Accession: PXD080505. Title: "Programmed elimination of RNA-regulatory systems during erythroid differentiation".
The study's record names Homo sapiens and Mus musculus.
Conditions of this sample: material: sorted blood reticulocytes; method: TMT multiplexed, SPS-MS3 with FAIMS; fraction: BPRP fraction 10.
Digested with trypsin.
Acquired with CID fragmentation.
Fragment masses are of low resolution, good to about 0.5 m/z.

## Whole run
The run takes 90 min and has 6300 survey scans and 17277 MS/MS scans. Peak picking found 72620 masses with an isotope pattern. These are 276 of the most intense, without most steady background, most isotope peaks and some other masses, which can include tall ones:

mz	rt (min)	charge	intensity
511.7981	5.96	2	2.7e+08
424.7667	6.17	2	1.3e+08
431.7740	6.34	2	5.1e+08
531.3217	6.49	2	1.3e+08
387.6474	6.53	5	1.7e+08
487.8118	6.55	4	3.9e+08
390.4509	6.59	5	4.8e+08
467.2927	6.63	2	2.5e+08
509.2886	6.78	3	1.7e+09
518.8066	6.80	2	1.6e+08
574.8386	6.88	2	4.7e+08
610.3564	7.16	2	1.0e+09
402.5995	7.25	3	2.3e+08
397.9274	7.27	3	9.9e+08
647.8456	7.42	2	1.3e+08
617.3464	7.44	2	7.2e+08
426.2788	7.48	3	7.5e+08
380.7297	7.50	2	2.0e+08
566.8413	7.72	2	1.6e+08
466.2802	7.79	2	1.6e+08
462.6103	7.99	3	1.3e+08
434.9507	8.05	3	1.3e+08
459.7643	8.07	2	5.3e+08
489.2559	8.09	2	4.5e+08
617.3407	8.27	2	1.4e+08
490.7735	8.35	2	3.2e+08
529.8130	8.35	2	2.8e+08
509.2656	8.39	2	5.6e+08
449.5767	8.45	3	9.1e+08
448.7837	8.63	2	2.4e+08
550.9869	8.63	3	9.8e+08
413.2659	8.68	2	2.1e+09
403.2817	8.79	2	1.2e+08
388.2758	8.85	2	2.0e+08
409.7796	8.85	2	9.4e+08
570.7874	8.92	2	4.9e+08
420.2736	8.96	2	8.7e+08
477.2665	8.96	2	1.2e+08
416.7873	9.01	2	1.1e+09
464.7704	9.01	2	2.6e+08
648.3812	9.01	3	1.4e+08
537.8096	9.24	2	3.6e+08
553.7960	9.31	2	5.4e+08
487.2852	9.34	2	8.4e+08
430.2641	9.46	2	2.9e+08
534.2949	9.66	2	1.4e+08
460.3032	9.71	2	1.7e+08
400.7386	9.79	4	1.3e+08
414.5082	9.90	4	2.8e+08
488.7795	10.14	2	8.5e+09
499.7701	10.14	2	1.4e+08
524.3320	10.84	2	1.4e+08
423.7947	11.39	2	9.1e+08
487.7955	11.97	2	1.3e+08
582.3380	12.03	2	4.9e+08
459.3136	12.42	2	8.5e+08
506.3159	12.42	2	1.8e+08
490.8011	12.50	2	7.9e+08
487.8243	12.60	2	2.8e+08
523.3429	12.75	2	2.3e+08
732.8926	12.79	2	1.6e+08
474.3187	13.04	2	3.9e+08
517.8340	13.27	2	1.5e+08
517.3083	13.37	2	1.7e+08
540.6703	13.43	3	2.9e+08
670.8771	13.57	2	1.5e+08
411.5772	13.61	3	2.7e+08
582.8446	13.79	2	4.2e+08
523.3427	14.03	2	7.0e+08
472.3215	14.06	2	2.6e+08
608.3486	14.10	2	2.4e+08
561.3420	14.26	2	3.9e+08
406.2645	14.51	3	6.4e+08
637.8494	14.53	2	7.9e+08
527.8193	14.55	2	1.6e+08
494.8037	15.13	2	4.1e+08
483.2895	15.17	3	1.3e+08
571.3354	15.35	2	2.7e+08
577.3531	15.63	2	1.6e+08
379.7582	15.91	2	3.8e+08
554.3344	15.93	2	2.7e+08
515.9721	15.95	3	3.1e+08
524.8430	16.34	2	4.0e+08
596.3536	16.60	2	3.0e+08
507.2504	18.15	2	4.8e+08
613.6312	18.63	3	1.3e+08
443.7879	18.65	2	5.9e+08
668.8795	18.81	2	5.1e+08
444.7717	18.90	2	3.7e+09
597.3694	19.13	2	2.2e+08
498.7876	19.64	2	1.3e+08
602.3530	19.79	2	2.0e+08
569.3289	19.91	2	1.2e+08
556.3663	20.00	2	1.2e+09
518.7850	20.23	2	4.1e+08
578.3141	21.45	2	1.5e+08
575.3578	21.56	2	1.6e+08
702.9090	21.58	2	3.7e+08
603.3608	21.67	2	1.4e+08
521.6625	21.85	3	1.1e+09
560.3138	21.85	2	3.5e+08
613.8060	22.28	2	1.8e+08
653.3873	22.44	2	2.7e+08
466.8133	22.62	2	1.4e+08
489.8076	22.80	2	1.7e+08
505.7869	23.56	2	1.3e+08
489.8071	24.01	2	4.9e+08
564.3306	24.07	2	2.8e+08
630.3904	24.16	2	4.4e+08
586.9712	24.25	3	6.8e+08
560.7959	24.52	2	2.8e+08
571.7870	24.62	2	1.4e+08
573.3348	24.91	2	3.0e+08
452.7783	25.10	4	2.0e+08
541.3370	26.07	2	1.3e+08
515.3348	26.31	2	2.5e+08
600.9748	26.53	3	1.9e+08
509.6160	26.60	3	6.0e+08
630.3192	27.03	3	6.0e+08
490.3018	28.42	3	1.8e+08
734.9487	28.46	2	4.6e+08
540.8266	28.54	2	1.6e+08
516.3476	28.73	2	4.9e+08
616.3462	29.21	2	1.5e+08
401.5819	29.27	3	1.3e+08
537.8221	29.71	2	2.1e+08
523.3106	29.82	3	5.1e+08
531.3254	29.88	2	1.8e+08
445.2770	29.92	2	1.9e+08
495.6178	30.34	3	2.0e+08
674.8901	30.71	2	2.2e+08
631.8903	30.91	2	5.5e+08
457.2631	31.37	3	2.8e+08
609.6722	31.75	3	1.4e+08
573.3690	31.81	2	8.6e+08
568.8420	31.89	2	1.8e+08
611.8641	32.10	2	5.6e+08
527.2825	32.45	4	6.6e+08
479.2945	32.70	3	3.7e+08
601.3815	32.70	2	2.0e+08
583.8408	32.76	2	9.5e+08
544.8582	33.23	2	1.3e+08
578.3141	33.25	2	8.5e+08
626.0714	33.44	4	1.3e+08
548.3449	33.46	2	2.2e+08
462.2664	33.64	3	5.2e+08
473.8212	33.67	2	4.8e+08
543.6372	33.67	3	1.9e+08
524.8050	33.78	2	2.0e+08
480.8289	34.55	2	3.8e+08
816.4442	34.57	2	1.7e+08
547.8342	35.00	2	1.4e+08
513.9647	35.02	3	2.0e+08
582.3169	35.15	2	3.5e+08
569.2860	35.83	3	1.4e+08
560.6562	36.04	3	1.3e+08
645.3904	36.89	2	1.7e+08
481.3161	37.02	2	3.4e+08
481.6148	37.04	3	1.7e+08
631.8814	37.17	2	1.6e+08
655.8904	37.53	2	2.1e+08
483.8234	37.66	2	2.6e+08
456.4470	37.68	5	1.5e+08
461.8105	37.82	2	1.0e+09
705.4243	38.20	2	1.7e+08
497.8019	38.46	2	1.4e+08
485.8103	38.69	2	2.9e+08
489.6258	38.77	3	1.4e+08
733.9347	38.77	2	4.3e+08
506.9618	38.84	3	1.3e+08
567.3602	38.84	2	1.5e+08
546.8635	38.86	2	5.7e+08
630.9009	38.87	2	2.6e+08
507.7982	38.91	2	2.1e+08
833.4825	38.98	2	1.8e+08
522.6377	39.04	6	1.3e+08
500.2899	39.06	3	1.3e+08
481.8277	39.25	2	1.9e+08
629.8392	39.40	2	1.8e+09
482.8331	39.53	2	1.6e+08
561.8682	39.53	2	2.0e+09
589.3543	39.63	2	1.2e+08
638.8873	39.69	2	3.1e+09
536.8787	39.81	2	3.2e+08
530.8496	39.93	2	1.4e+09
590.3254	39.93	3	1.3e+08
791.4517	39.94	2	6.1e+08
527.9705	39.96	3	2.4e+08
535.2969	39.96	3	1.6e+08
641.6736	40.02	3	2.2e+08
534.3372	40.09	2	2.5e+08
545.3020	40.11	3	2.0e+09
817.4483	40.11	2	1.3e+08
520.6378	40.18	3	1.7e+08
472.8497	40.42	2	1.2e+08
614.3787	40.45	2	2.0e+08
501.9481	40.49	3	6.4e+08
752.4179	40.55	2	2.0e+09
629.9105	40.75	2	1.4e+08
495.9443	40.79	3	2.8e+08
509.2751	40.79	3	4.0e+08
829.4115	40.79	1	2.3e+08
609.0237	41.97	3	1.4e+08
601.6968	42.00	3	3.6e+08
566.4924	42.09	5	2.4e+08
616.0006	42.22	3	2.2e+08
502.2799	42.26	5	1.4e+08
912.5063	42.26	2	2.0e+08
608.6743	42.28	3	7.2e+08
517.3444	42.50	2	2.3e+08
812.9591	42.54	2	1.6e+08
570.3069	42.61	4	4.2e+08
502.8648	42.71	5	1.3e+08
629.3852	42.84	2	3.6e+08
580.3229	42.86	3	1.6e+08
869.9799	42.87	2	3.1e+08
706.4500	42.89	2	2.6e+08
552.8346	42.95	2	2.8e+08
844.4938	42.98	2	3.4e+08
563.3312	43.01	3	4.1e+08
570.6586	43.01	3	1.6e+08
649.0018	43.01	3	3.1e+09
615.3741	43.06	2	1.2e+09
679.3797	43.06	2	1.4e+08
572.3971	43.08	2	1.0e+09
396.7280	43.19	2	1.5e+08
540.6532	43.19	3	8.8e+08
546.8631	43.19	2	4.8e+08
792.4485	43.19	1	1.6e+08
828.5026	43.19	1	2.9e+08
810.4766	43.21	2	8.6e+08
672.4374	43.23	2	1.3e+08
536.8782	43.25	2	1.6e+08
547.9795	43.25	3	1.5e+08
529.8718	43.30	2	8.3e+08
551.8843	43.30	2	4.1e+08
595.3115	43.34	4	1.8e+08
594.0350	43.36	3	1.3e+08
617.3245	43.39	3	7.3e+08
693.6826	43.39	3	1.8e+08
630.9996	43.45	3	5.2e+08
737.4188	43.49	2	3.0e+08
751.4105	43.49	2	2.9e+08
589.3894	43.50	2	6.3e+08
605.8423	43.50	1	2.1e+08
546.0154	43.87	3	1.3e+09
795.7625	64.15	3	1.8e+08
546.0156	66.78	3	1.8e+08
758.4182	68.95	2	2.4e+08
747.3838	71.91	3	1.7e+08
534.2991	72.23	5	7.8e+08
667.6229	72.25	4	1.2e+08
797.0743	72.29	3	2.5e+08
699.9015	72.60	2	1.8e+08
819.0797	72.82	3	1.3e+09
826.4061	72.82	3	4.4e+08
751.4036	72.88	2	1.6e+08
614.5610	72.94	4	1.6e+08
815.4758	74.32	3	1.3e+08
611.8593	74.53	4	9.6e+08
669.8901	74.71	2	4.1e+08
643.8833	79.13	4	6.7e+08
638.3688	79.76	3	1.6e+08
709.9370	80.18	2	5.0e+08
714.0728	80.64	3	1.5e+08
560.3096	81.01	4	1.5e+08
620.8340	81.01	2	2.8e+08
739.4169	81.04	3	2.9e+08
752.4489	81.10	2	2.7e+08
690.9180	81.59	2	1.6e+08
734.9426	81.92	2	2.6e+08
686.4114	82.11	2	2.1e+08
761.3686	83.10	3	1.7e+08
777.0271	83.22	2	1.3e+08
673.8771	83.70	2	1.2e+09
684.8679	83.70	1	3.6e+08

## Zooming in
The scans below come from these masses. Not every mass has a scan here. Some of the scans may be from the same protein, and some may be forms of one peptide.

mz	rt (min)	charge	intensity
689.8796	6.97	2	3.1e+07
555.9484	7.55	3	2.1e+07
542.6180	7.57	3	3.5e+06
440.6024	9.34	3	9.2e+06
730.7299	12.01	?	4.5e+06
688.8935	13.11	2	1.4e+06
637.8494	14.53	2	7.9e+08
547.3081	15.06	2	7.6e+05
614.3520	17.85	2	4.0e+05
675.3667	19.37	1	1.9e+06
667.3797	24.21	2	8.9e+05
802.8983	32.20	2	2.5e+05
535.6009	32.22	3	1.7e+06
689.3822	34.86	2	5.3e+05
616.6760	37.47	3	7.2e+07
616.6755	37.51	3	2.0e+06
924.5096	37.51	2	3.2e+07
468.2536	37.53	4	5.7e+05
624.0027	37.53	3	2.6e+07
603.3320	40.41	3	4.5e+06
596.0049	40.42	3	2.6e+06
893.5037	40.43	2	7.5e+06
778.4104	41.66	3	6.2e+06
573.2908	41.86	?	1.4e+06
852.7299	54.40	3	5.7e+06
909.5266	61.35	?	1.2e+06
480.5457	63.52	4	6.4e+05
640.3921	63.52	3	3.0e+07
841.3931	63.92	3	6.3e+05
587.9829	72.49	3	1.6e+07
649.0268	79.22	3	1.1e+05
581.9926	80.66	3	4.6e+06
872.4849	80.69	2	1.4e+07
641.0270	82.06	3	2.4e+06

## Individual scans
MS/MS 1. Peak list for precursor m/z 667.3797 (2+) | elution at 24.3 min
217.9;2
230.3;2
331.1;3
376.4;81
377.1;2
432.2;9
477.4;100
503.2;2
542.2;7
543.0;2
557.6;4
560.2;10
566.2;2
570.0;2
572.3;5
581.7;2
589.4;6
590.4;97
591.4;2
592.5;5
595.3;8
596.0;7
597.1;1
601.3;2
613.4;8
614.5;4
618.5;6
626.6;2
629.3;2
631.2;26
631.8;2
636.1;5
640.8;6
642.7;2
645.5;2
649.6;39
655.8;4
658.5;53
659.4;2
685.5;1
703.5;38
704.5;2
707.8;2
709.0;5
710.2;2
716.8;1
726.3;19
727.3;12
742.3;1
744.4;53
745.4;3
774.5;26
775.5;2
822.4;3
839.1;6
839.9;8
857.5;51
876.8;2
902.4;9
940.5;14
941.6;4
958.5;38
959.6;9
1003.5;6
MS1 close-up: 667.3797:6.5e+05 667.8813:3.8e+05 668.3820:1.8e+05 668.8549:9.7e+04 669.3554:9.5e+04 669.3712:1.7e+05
Best hit: DSQTQAILTK[+229.1629] (99%)
Peaks accounted for: 331.1 b3; 376.4 y1; 432.2 b4; 477.4 y2; 542.2 b5-18; 560.2 b5; 590.4 y3; 591.4 y3+i; 613.4 b6-18; 631.2 b6; 658.5 parent-18^2; 703.5 y4; 704.5 y4+i; 726.3 b7-18; 744.4 b7; 745.4 b7+i; 774.5 y5; 775.5 y5+i; 857.5 b8; 902.4 y6; 940.5 b9-18; 941.6 b9-18+i; 958.5 b9; 959.6 b9+i; 1003.5 y7

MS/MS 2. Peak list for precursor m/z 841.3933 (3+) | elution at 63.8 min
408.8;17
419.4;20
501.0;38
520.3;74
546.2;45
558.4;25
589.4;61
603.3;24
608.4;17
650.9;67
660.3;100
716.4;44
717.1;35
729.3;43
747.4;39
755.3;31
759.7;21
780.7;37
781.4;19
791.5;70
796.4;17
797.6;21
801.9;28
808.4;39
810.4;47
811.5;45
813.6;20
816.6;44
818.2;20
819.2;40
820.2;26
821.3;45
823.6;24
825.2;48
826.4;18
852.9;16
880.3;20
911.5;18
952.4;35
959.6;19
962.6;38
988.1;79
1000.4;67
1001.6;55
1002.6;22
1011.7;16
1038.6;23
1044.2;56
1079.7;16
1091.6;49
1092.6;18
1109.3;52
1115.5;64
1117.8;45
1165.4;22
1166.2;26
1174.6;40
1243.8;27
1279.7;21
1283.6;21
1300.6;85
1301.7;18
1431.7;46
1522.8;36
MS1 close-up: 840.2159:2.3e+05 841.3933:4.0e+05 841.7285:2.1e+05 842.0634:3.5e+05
Best hit: [+229.1629]-EMVASSQEMGQDFD[-18.0106]HVTMLR (70%); [+229.1629]-EMVASSQEMGQD[-18.0106]FDHVTMLR (15%)
Peaks accounted for, taking the likeliest candidate: 419.4 y3; 501.0 y8^2; 520.3 y4; 558.4 y9^2; 589.4 b3; 650.9 y11^2; 660.3 b4; 716.4 y12^2; 747.4 b5; 780.7 y13^2; 952.4 b15^2; 962.6 b7; 1091.6 b8; 1092.6 b8+i; 1115.5 y9; 1117.8 b18^2; 1174.6 b19^2; 1243.8 y10; 1279.7 b10; 1283.6 y11-17; 1300.6 y11; 1301.7 y11+i; 1431.7 y12; 1522.8 b12

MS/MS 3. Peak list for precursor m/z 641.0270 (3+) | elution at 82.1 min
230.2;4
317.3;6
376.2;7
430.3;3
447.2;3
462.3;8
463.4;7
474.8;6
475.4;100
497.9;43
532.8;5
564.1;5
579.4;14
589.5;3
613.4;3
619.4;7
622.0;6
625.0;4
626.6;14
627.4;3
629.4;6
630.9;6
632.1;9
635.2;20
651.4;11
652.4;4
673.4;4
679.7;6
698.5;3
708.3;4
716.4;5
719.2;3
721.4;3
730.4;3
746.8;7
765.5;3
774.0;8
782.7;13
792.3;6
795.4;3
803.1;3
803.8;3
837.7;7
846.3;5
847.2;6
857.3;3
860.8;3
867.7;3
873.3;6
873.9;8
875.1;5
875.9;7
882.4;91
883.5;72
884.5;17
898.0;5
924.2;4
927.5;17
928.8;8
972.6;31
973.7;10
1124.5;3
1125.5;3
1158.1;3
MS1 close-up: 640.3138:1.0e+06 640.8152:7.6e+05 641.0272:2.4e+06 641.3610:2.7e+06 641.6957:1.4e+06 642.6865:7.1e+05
Best hit: [+229.1629]-SINSILDYISTSK[+229.1629] plus a sodium ion in place of a proton (+21.982 Da), site not determined (40%)
Peaks accounted for: 317.3 b1; 376.2 y1; 430.3 b2; 497.9 b7^2; 532.8 y7^2; 579.4 b8^2; 589.5 y8^2; 613.4 b4-18; 635.2 parent-18^3; 651.4 y4; 652.4 y4+i; 803.1 y12^2; 927.5 y6

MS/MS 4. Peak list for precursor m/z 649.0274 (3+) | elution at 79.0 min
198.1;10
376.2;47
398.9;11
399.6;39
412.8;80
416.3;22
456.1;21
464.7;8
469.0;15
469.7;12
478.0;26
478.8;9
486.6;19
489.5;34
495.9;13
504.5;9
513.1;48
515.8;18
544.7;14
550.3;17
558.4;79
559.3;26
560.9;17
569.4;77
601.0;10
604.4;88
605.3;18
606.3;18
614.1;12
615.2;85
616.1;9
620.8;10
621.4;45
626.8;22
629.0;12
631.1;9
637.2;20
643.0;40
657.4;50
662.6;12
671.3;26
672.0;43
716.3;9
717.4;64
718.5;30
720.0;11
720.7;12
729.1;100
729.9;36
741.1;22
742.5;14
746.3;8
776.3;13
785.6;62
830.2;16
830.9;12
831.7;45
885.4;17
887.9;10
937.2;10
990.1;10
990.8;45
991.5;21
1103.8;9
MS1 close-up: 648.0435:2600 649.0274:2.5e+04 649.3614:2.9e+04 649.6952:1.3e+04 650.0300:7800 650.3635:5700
Best hit: [+229.1629]-AN[+0.9840]GMHTLC[+57.0215]LLDIK[+229.1629] (90%)
Peaks accounted for: 376.2 y1; 412.8 b6-18^2; 416.3 b2; 489.5 y2; 495.9 y6^2; 558.4 b8^2; 604.4 y3; 605.3 y3+i; 615.2 b9^2; 643.0 parent-18^3; 671.3 b10^2 or y9^2; 717.4 y4; 718.5 y4+i; 720.0 b11-18^2; 729.1 b11^2; 785.6 b12^2; 990.8 y6; 1103.8 y7

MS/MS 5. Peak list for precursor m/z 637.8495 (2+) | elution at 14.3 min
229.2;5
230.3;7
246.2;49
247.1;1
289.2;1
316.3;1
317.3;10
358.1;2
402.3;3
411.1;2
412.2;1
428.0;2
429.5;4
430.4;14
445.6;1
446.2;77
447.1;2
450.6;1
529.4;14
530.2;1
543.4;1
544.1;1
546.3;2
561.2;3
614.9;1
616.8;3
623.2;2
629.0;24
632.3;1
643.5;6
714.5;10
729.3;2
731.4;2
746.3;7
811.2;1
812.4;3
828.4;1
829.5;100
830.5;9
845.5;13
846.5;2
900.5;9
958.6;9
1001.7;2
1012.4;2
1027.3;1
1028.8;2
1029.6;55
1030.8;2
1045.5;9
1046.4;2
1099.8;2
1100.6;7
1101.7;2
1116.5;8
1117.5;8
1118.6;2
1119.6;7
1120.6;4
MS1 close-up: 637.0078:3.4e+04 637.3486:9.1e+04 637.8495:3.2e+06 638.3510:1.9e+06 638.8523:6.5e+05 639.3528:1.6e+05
Best hit: K[+229.1629]AVDEGAEAR (25%); [+229.1629]-KAVDEGAEAR (5%)
Peaks accounted for, taking the likeliest candidate: 229.2 y2-17; 246.2 y2; 429.5 b2; 446.2 y4; 447.1 y4+i; 629.0 parent-18^2; 643.5 b4; 812.4 b6-17; 829.5 b6; 830.5 b6+i; 900.5 b7; 1029.6 b8; 1030.8 b8+i; 1100.6 b9; 1101.7 b9+i

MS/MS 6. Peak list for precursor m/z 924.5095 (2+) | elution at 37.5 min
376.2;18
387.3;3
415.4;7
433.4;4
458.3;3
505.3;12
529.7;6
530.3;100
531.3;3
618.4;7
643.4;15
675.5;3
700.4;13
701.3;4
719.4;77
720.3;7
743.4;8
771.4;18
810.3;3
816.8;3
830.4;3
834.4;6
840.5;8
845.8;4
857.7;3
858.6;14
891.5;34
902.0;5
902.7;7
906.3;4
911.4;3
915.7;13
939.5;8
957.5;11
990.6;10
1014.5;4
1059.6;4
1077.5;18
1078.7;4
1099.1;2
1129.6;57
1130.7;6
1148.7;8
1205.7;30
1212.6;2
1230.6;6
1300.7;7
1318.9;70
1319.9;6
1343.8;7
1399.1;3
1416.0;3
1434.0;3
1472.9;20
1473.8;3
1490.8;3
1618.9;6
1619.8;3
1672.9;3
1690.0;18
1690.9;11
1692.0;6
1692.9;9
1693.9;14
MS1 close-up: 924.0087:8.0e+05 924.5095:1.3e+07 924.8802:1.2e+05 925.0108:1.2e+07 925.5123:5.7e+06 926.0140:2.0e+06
Best hit: [+229.1629]-GQDLGASVGDTIEK[+229.1629] (99%)
Peaks accounted for: 376.2 y1; 387.3 a2; 415.4 b2; 505.3 y2; 530.3 b3; 531.3 b3+i; 618.4 y3; 643.4 b4; 700.4 b5; 701.3 b5+i; 719.4 y4; 720.3 y4+i; 743.4 a6; 771.4 b6; 830.4 a7; 834.4 y5; 840.5 b7-18; 858.6 b7; 891.5 y6; 915.7 parent-18^2; 939.5 b8-18; 957.5 b8; 990.6 y7; 1014.5 b9; 1059.6 y8-18; 1077.5 y8; 1078.7 y8+i; 1129.6 b10; 1148.7 y9; 1205.7 y10; 1212.6 b11-18; 1230.6 b11; 1300.7 y11-18; 1318.9 y11; 1319.9 y11+i; 1343.8 b12; 1472.9 b13; 1473.8 b13+i

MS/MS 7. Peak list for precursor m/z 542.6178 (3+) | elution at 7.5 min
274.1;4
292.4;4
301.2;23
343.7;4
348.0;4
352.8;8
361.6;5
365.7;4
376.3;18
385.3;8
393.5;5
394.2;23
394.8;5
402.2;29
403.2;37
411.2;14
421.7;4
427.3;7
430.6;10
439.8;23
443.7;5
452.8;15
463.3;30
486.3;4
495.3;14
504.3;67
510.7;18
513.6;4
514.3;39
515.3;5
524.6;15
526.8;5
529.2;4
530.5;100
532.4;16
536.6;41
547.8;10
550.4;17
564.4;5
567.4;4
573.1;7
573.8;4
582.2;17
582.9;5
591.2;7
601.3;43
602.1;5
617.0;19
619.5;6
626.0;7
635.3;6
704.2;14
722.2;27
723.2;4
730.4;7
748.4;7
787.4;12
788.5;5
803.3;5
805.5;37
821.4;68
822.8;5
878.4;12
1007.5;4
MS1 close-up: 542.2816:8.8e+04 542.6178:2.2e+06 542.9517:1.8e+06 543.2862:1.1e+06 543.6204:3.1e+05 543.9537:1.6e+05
Best hit: [+229.1629]-SSSSGSVGESS[-18.0106]SK[+229.1629] (70%); [+229.1629]-SSSSGSVGES[-18.0106]SSK[+229.1629] (15%); [+229.1629]-SSSSGSVGESSS[-18.0106]K[+229.1629] (5%)
Peaks accounted for, taking the likeliest candidate: 352.8 b6-18^2; 376.3 y1; 394.2 y6-18^2; 402.2 b7-18^2; 403.2 y6^2; 411.2 b7^2; 439.8 b8^2; 452.8 y7^2; 463.3 y2 or a3; 495.3 b9-18^2; 504.3 b9^2; 514.3 y3-18; 524.6 y9^2; 532.4 y3; 536.6 parent-18^3; 547.8 b10^2; 582.2 b11^2; 601.3 y4-18; 617.0 b12-18^2; 619.5 y4; 626.0 b12^2; 635.3 b5; 722.2 b6; 723.2 b6+i; 730.4 y5-18; 748.4 y5; 805.5 y6; 821.4 b7; 878.4 b8; 1007.5 b9

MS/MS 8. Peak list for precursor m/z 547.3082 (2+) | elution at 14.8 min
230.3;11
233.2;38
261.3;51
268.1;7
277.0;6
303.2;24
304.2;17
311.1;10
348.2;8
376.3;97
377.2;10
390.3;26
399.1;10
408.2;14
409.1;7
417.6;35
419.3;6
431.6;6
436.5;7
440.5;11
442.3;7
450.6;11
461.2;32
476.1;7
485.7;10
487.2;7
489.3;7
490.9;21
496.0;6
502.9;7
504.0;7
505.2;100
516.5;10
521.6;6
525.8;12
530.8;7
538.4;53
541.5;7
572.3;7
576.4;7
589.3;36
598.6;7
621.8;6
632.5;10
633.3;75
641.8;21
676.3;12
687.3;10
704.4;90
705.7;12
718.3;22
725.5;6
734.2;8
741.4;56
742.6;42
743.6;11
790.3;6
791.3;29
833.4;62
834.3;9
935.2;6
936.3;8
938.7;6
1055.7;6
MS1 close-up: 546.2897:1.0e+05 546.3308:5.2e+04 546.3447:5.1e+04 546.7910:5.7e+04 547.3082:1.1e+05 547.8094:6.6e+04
Best hit: LFEAQEK[+229.1629] (99%)
Peaks accounted for: 233.2 a2; 261.3 b2; 376.3 y1; 377.2 y1+i; 390.3 b3; 408.2 y5-18^2; 417.6 y5^2; 461.2 b4; 490.9 y6^2; 505.2 y2; 538.4 parent-18^2; 572.3 b5-17; 589.3 b5; 633.3 y3; 687.3 y4-17; 704.4 y4; 718.3 b6; 833.4 y5; 834.3 y5+i

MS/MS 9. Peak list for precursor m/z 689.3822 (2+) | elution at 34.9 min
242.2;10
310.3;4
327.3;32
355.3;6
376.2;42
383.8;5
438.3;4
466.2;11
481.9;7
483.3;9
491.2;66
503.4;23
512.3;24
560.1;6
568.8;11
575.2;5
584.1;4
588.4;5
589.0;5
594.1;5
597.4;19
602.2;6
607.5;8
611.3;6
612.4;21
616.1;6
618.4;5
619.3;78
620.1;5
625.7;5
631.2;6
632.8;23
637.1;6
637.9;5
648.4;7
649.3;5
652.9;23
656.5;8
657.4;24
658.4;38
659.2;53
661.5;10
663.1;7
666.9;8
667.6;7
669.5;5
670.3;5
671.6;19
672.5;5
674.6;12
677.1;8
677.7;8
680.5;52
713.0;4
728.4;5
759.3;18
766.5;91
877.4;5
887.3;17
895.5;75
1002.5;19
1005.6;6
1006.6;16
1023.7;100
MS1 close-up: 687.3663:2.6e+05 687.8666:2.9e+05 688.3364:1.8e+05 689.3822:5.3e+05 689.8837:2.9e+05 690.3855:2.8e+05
Best hit: LAGIQEFQDK[+229.1629] (99%)
Peaks accounted for: 242.2 b3; 355.3 b4; 376.2 y1; 466.2 b5-17; 483.3 b5; 491.2 y2; 503.4 y6-18^2; 512.3 y6^2; 568.8 y7^2; 597.4 y8^2; 602.2 y3-17; 612.4 b6; 619.3 y3; 620.1 y3+i; 632.8 y9^2; 680.5 parent-18^2; 759.3 b7; 766.5 y4; 877.4 y5-18; 887.3 b8; 895.5 y5; 1002.5 b9; 1023.7 y6

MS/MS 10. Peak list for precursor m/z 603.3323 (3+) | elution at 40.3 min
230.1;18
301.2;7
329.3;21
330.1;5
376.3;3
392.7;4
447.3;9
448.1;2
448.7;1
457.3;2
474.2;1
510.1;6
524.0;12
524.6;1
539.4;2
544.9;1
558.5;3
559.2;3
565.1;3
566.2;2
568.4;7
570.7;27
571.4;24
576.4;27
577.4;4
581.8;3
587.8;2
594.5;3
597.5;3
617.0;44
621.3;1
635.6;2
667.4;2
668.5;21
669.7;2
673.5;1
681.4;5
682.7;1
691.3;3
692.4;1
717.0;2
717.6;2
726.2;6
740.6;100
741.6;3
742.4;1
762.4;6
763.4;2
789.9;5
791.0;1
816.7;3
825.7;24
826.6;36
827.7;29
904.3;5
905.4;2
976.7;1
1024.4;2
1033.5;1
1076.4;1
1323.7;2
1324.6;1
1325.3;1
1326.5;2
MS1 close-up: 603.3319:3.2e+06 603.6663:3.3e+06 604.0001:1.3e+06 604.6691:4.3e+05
Best hit: [+229.1629]-VPLEVQEADEAK[+229.1629], carrying a sodium ion in place of a proton (+21.982 Da) at an undetermined site (90%)
Peaks accounted for: 301.2 a1; 329.3 b1; 376.3 y1; 447.3 y2; 457.3 y6^2; 524.0 b7^2; 539.4 b3; 558.5 y3-18; 570.7 y8^2; 576.4 y3; 577.4 y3+i; 597.5 parent-18^3; 617.0 b9^2; 635.6 y9^2; 668.5 b4; 669.7 b4+i; 681.4 b10^2; 691.3 y4; 692.4 y4+i; 740.6 y11^2; 762.4 y5; 763.4 y5+i

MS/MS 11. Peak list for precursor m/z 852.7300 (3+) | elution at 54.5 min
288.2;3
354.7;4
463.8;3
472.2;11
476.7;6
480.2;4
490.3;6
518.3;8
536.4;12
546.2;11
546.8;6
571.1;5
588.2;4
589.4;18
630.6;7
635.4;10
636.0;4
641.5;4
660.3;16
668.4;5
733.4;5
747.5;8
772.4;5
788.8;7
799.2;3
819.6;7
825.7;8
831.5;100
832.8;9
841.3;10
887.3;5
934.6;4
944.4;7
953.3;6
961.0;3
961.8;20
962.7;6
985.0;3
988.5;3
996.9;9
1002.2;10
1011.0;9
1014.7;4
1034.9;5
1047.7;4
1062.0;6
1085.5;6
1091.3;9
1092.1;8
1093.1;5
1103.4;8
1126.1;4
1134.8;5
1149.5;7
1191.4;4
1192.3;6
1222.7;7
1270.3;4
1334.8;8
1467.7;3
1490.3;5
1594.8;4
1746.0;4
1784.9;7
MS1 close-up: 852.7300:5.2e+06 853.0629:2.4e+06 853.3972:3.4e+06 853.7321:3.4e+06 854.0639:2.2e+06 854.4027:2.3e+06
Best hit: [+229.1629]-EMVASSQEMGQDFDHVTM[+15.9949]LR (99%)
Peaks accounted for: 288.2 y2; 472.2 b2-18; 490.3 b2; 536.4 y4; 546.2 b8^2; 589.4 b3; 635.4 y5; 660.3 b4; 747.5 b5; 772.4 y6; 887.3 y7; 934.6 a7; 944.4 b7-18; 961.8 b15^2; 1002.2 b16-18^2; 1011.0 b16^2; 1126.1 b18-18^2; 1149.5 y9; 1222.7 b9; 1334.8 y11; 1594.8 y13; 1784.9 b14

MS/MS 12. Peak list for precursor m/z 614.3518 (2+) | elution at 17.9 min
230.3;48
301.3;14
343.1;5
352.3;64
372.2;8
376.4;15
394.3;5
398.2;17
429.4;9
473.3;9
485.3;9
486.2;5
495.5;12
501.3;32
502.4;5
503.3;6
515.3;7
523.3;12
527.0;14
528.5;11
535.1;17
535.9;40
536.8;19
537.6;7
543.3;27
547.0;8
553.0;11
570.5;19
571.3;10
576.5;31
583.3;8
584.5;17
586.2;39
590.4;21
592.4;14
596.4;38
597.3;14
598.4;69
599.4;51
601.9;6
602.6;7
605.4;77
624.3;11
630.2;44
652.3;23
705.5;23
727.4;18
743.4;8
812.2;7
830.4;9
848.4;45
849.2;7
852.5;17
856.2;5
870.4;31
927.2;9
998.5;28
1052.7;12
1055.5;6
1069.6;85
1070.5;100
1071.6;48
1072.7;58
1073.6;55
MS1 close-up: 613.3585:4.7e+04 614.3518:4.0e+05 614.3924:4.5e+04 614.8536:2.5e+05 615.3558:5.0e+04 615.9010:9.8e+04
Best hit: unidentified

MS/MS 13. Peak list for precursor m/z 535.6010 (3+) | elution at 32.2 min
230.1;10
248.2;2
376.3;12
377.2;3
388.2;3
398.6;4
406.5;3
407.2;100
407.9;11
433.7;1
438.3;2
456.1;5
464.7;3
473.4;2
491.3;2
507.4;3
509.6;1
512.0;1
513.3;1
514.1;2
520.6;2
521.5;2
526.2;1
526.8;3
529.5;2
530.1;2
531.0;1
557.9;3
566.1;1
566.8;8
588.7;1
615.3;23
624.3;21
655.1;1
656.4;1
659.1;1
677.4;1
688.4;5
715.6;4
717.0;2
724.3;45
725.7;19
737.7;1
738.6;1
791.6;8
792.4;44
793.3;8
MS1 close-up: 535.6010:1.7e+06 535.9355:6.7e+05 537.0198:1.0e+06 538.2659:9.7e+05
Best hit: [+229.1629]-FYHDWNDK[+229.1629] plus a sodium ion in place of a proton (+21.982 Da), site not determined (90%)
Peaks accounted for: 376.3 y1; 407.2 b4^2; 464.7 y5^2; 473.4 y2-18; 491.3 y2; 557.9 b6^2; 791.6 y4

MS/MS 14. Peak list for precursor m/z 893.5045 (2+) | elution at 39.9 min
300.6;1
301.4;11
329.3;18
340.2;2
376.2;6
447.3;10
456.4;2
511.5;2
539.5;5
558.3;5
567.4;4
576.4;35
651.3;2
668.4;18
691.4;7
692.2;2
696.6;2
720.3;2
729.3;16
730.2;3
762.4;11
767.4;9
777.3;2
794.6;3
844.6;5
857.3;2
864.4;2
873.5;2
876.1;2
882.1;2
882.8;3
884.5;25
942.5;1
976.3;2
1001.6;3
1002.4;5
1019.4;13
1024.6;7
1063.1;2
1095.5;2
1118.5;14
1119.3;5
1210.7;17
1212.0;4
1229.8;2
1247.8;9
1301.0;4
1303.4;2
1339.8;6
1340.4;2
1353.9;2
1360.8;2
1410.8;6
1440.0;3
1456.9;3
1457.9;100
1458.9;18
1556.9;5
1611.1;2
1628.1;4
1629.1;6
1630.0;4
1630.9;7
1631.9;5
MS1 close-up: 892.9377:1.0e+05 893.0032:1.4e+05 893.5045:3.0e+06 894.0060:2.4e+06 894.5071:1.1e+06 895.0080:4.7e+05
Against scan 10, this peptide measures about 21.98 Da lighter. Shared peaks include scan 10's b1, b3, b4, y1, y2, y3, y4 and y5. Moved by the same mass, divided by the ion's charge: that scan's y11^2 to 729.3.
Best hit: [+229.1629]-VPLEVQEADEAK[+229.1629] (99%)
Peaks accounted for: 301.4 a1; 329.3 b1; 376.2 y1; 447.3 y2; 511.5 a3; 539.5 b3; 558.3 y3-18; 576.4 y3; 668.4 b4; 691.4 y4; 692.2 y4+i; 729.3 y11^2; 762.4 y5; 767.4 b5; 873.5 y6-18; 884.5 parent-18^2; 1001.6 y7-18; 1002.4 y7-17; 1019.4 y7; 1024.6 b7; 1118.5 y8; 1210.7 b9; 1229.8 y9-18; 1247.8 y9; 1339.8 b10; 1410.8 b11; 1440.0 y11-18; 1457.9 y11; 1458.9 y11+i

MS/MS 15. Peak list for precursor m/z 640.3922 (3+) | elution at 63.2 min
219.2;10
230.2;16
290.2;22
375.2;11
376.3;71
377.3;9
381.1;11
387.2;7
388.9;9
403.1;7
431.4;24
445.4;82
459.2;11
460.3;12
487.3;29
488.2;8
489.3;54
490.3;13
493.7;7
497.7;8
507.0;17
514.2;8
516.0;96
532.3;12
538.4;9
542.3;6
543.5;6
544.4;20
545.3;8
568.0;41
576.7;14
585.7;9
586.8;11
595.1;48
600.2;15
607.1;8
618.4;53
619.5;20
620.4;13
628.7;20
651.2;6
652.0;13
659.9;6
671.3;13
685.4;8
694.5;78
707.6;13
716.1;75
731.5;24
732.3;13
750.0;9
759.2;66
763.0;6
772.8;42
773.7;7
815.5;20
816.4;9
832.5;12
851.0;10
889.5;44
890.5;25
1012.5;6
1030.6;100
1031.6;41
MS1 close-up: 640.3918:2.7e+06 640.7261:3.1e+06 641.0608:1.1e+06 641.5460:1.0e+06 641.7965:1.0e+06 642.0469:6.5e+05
Best hit: FAALEK[+229.1629]PTTLELK[+229.1629] (99%)
Peaks accounted for: 219.2 b2; 290.2 b3; 375.2 a4; 376.3 y1; 377.3 y1+i; 403.1 b4; 445.4 b6^2; 489.3 y2; 490.3 y2+i; 493.7 b7^2; 514.2 b5-18; 516.0 y7^2; 532.3 b5; 544.4 b8^2 or y10^3; 568.0 y11^3; 595.1 b9^2; 618.4 y3; 619.5 y3+i; 651.2 b10^2; 685.4 y8-18^2; 694.5 y8^2; 716.1 b11^2; 731.5 y4; 732.3 y4+i; 759.2 y9^2; 772.8 b12^2; 815.5 y10^2 or y5-17; 832.5 y5; 851.0 y11^2; 889.5 b6; 890.5 b6+i; 1012.5 y7-18; 1030.6 y7; 1031.6 y7+i

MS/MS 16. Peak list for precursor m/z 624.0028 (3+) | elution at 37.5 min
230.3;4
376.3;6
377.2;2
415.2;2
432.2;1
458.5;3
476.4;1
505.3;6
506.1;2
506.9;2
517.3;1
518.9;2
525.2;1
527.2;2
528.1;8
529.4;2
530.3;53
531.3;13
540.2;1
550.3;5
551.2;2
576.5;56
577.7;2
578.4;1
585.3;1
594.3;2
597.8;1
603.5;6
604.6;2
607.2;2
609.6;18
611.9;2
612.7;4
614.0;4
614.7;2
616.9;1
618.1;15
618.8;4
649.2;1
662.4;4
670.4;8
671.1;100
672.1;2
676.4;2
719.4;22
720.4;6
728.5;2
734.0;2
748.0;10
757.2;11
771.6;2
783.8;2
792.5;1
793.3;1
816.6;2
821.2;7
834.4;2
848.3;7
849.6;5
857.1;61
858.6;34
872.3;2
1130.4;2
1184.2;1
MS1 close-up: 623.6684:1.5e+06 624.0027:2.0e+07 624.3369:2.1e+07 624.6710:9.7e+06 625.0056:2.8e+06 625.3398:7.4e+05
Against scan 6, this peptide measures about 21.98 Da heavier. Shared peaks include that scan's b2, b3, b7, y1, y2 and y4.
Best hit: [+229.1629]-GQDLGASVGDTIEK[+229.1629] with a sodium ion in place of a proton (+21.982 Da) (unlocalised) (90%)
Peaks accounted for: 376.3 y1; 377.2 y1+i; 415.2 b2; 505.3 y2; 506.1 y2+i; 506.9 y7^2; 530.3 b3; 531.3 b3+i; 550.3 y8^2; 576.5 b10^2; 671.1 y11^2; 719.4 y4; 720.4 y4+i; 748.0 b13^2; 858.6 b7

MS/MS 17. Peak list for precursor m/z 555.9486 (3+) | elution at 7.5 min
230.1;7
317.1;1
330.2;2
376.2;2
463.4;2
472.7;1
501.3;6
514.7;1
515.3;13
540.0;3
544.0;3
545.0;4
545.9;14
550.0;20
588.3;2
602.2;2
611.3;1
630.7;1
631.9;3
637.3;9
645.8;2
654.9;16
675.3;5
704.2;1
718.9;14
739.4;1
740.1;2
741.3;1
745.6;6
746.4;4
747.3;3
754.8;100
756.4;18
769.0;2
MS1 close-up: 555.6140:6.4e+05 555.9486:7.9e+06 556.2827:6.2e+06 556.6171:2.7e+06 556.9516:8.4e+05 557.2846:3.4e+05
Best hit: [+229.1629]-SSSSGSVGESSSK[+229.1629], carrying a sodium ion in place of a proton (+21.982 Da) at an undetermined site (40%)
Peaks accounted for: 515.3 b9^2; 545.0 y9^2; 588.3 y10^2; 631.9 y11^2; 637.3 y4; 675.3 y12^2

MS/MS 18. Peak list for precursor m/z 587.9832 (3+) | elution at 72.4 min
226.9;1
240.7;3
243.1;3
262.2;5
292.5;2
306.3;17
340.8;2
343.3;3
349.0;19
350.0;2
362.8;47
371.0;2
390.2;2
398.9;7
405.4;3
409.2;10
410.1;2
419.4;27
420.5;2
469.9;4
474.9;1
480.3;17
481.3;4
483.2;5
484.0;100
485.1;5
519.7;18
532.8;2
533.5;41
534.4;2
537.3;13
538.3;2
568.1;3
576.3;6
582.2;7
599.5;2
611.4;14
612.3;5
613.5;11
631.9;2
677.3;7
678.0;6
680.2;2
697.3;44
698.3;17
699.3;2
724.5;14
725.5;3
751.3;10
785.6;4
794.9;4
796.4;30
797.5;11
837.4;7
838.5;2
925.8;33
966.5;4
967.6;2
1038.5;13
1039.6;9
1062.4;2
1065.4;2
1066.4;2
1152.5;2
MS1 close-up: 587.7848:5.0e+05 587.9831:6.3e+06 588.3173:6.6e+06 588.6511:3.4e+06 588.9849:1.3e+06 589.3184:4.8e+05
Best hit: [+229.1629]-LHMLLEVC[+57.0215]QFSR (99%)
Peaks accounted for: 240.7 b2^2; 262.2 y2; 306.3 b3^2; 343.3 b1; 362.8 b4^2; 398.9 y6^2; 409.2 y3; 410.1 y3+i; 419.4 b5^2; 480.3 b2; 481.3 b2+i; 484.0 b6^2; 519.7 y8^2; 533.5 b7^2; 537.3 y4; 538.3 y4+i; 576.3 y9^2; 611.4 b3; 612.3 b3+i; 613.5 b8^2; 677.3 b9^2; 697.3 y5; 698.3 y5+i; 724.5 b4; 725.5 b4+i; 751.3 b10^2; 785.6 b11-18^2; 796.4 y6; 797.5 y6+i; 837.4 b5; 838.5 b5+i; 966.5 b6; 967.6 b6+i; 1038.5 y8; 1039.6 y8+i

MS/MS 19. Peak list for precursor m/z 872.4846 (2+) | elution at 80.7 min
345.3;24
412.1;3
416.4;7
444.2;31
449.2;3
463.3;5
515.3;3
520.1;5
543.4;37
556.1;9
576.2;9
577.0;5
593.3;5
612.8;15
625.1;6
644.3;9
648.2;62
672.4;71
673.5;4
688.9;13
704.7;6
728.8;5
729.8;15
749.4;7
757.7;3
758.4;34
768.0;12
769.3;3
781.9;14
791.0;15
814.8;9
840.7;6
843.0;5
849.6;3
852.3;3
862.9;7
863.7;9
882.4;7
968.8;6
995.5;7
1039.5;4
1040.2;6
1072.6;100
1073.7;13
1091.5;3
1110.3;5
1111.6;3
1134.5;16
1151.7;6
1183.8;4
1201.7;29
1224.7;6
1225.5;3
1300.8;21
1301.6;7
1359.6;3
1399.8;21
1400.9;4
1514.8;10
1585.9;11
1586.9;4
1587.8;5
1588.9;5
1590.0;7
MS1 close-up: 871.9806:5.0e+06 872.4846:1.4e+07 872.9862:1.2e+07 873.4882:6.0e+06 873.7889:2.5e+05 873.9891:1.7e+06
Best hit: [+229.1629]-DVVEPLLRPQWY (99%)
Peaks accounted for: 345.3 b1; 416.4 a2; 444.2 b2; 515.3 a3; 543.4 b3; 576.2 y4-17 or b8^2; 593.3 y4; 644.3 a4; 672.4 b4; 673.5 b4+i; 688.9 b10^2; 749.4 y5; 769.3 b5; 781.9 b11^2; 863.7 parent-18^2; 882.4 b6; 995.5 b7; 1072.6 y8; 1073.7 y8+i; 1151.7 b8; 1201.7 y9; 1300.8 y10; 1399.8 y11; 1400.9 y11+i

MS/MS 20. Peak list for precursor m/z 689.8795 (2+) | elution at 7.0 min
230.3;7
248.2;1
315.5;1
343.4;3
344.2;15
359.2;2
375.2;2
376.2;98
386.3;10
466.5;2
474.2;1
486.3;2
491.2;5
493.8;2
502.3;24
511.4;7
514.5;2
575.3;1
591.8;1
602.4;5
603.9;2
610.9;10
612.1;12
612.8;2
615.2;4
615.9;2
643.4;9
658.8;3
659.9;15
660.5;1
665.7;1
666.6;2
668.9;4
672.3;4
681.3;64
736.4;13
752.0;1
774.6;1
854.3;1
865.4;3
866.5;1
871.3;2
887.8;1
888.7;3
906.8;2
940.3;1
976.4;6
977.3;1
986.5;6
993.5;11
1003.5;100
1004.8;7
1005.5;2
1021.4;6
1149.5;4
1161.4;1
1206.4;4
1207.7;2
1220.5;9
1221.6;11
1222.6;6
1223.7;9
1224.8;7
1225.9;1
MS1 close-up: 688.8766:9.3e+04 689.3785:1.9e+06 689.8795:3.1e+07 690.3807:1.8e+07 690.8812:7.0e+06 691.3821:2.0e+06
Best hit: [+229.1629]-RQEMNDK[+229.1629] (98%)
Peaks accounted for: 376.2 y1; 386.3 b1; 491.2 y2; 502.3 b6^2; 643.4 b3; 681.3 parent-18^2; 736.4 y4; 865.4 y5; 866.5 y5+i; 976.4 y6-17; 977.3 y6-17+i; 986.5 b6-17; 993.5 y6; 1003.5 b6

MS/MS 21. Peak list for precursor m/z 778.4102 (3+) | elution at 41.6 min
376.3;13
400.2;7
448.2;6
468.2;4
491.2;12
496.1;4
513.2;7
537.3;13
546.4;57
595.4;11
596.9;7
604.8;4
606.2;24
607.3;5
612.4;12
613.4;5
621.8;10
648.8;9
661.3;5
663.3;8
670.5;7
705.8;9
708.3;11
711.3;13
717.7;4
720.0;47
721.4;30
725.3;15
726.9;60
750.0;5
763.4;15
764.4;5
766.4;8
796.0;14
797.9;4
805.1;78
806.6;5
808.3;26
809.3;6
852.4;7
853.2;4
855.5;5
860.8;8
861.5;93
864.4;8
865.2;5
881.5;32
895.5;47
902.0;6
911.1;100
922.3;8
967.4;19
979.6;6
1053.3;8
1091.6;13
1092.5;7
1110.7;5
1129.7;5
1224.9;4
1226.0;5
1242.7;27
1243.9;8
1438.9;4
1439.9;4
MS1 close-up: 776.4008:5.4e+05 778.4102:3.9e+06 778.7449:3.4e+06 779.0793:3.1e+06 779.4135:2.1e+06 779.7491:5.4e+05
Best hit: IDGNLVIRPYTPVSSDDDK[+229.1629] (99%)
Peaks accounted for: 376.3 y1; 400.2 b4; 448.2 y6^2; 491.2 y2; 513.2 b5; 546.4 y8^2; 595.4 b6-17; 596.9 y9^2; 606.2 y3; 607.3 y3+i; 612.4 b6; 613.4 b6+i; 621.8 b11^2; 661.3 b12-18^2; 670.5 b12^2; 708.3 b7-17; 711.3 b13-18^2 or b13-17^2; 720.0 b13^2; 721.4 y4; 725.3 b7; 726.9 y11^2; 763.4 b14^2; 796.0 y12-18^2; 805.1 y12^2; 808.3 y5; 809.3 y5+i; 855.5 b16-18^2; 861.5 y13^2; 864.4 b16^2 or b8-17; 881.5 b8; 895.5 y6; 911.1 y14^2; 922.3 b17^2; 967.4 y15^2; 979.6 b18^2; 1053.3 y17^2; 1091.6 y8; 1092.5 y8+i; 1110.7 y18^2; 1242.7 b11; 1243.9 b11+i; 1438.9 b13; 1439.9 b13+i

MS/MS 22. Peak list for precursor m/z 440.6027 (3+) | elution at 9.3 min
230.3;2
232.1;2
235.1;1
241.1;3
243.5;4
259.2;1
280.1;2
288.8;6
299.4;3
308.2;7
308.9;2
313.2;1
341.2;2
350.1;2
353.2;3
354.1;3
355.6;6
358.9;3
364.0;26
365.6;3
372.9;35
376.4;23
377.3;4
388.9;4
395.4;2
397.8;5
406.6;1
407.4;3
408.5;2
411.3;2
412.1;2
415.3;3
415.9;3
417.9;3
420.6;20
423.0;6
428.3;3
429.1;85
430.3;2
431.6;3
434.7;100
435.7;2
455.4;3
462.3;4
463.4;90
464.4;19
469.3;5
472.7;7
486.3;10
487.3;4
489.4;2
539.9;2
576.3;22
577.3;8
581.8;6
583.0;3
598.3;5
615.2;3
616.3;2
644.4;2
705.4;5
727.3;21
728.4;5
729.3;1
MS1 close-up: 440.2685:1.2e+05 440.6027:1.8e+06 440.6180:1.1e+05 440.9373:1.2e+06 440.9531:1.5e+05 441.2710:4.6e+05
Best hit: QK[+229.1629]EELSK[+229.1629] (95%)
Peaks accounted for: 372.9 b4^2; 376.4 y1; 377.3 y1+i; 429.1 b5^2; 434.7 parent-18^3; 463.4 y2; 464.4 y2+i; 486.3 b2; 487.3 b2+i; 576.3 y3; 577.3 y3+i; 705.4 y4; 727.3 b4-17; 728.4 b4-17+i

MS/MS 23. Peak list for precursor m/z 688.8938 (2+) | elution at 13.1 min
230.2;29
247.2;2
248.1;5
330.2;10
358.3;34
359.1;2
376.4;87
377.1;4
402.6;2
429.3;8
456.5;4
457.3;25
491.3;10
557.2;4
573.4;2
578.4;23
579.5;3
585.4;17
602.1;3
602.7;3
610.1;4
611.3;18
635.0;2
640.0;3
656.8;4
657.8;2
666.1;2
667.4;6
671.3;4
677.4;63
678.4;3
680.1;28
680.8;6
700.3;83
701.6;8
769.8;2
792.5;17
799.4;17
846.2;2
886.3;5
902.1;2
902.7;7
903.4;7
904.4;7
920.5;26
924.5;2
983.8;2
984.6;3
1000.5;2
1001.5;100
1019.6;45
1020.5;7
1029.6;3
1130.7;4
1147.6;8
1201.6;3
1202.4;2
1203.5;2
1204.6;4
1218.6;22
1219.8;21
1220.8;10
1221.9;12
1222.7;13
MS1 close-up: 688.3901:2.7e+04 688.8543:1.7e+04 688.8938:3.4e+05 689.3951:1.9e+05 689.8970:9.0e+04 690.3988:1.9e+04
Best hit: [+229.1629]-QVQDVSDK[+229.1629] (99%)
Peaks accounted for: 330.2 a1; 358.3 b1 or y1-18; 376.4 y1; 429.3 a2; 457.3 b2; 491.3 y2; 578.4 y3; 579.5 y3+i; 585.4 b3; 677.4 y4; 678.4 y4+i; 680.1 parent-18^2; 700.3 b4; 792.5 y5; 799.4 b5; 920.5 y6; 984.6 b7-17; 1001.5 b7; 1019.6 y7; 1020.5 y7+i

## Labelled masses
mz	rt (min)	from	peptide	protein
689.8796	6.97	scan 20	[+229.1629]-RQEMNDK[+229.1629]	Sptb
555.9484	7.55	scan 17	[+229.1629]-SSSSGSVGESSSK[+229.1629], carrying a sodium ion in place of a proton (+21.982 Da) at an undetermined site (only a guess)	KRT10 of Homo sapiens (or a close relative), a contaminant, if the peptide is right
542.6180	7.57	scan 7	[+229.1629]-SSSSGSVGESS[-18.0106]SK[+229.1629] (site uncertain)	KRT10 of Homo sapiens (or a close relative), a contaminant
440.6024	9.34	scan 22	QK[+229.1629]EELSK[+229.1629]	Dmtn
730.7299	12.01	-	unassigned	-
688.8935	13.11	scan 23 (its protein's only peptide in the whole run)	[+229.1629]-QVQDVSDK[+229.1629]	Hbs1l (rests on one peptide)
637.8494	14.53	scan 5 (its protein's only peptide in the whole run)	K[+229.1629]AVDEGAEAR (only a guess)	Fignl2, if the peptide is right (rests on one peptide)
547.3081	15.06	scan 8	LFEAQEK[+229.1629]	Cars1
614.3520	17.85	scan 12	unassigned	-
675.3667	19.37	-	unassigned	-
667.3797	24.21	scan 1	DSQTQAILTK[+229.1629]	Gps1
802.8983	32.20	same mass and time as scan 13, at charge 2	[+229.1629]-FYHDWNDK[+229.1629], carrying a sodium ion in place of a proton (+21.982 Da) at an undetermined site	Ola1
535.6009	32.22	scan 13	[+229.1629]-FYHDWNDK[+229.1629] and a sodium ion in place of a proton (+21.982 Da), position not fixed by the fragments	Ola1
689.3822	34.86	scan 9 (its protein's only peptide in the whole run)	LAGIQEFQDK[+229.1629]	Synj1 (rests on one peptide)
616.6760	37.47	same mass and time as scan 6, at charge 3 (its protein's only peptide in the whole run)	[+229.1629]-GQDLGASVGDTIEK[+229.1629]	Pnp2 (rests on one peptide)
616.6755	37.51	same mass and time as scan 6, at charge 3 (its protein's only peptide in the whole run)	[+229.1629]-GQDLGASVGDTIEK[+229.1629]	Pnp2 (rests on one peptide)
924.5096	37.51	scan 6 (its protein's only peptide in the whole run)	[+229.1629]-GQDLGASVGDTIEK[+229.1629]	Pnp2 (rests on one peptide)
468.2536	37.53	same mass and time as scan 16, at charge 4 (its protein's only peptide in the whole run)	[+229.1629]-GQDLGASVGDTIEK[+229.1629] and a sodium ion in place of a proton (+21.982 Da), position not fixed by the fragments	Pnp2 (rests on one peptide)
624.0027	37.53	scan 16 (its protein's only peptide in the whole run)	[+229.1629]-GQDLGASVGDTIEK[+229.1629] with a sodium ion in place of a proton (+21.982 Da) (unlocalised)	Pnp2 (rests on one peptide)
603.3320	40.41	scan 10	[+229.1629]-VPLEVQEADEAK[+229.1629] with a sodium ion in place of a proton (+21.982 Da) (unlocalised)	Vars1
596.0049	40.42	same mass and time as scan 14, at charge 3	[+229.1629]-VPLEVQEADEAK[+229.1629]	Vars1
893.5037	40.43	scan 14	[+229.1629]-VPLEVQEADEAK[+229.1629]	Vars1
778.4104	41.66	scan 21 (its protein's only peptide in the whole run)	IDGNLVIRPYTPVSSDDDK[+229.1629]	Cyb5r3 (rests on one peptide)
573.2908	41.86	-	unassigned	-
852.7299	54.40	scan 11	[+229.1629]-EMVASSQEMGQDFDHVTM[+15.9949]LR	Sptb
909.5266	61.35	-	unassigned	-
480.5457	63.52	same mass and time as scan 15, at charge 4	FAALEK[+229.1629]PTTLELK[+229.1629]	Sptb
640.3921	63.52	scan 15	FAALEK[+229.1629]PTTLELK[+229.1629]	Sptb
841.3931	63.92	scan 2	[+229.1629]-EMVASSQEMGQDFD[-18.0106]HVTMLR (site uncertain)	Sptb
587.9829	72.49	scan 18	[+229.1629]-LHMLLEVC[+57.0215]QFSR	Sptb
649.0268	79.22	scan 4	[+229.1629]-AN[+0.9840]GMHTLC[+57.0215]LLDIK[+229.1629]	Dph5
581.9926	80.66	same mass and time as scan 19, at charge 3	[+229.1629]-DVVEPLLRPQWY	Vars1
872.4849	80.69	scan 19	[+229.1629]-DVVEPLLRPQWY	Vars1
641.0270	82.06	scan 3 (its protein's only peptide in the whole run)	[+229.1629]-SINSILDYISTSK[+229.1629], carrying a sodium ion in place of a proton (+21.982 Da) at an undetermined site (only a guess)	Cops2, if the peptide is right (rests on one peptide)

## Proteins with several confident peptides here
- Scans 2, 11, 15, 18 and 20: 4 peptides of Spectrin beta chain, erythrocytic (Sptb, P15508). These scans cover residues 1702-1721, 1982-1988, 1996-2007 and 2056-2068 of its 2128 residues.
- Scans 10, 14 and 19: 2 peptides of Valine--tRNA ligase (Vars1, Q9Z1Q9). These scans cover residues 667-678 and 1230-1241 of its 1263 residues.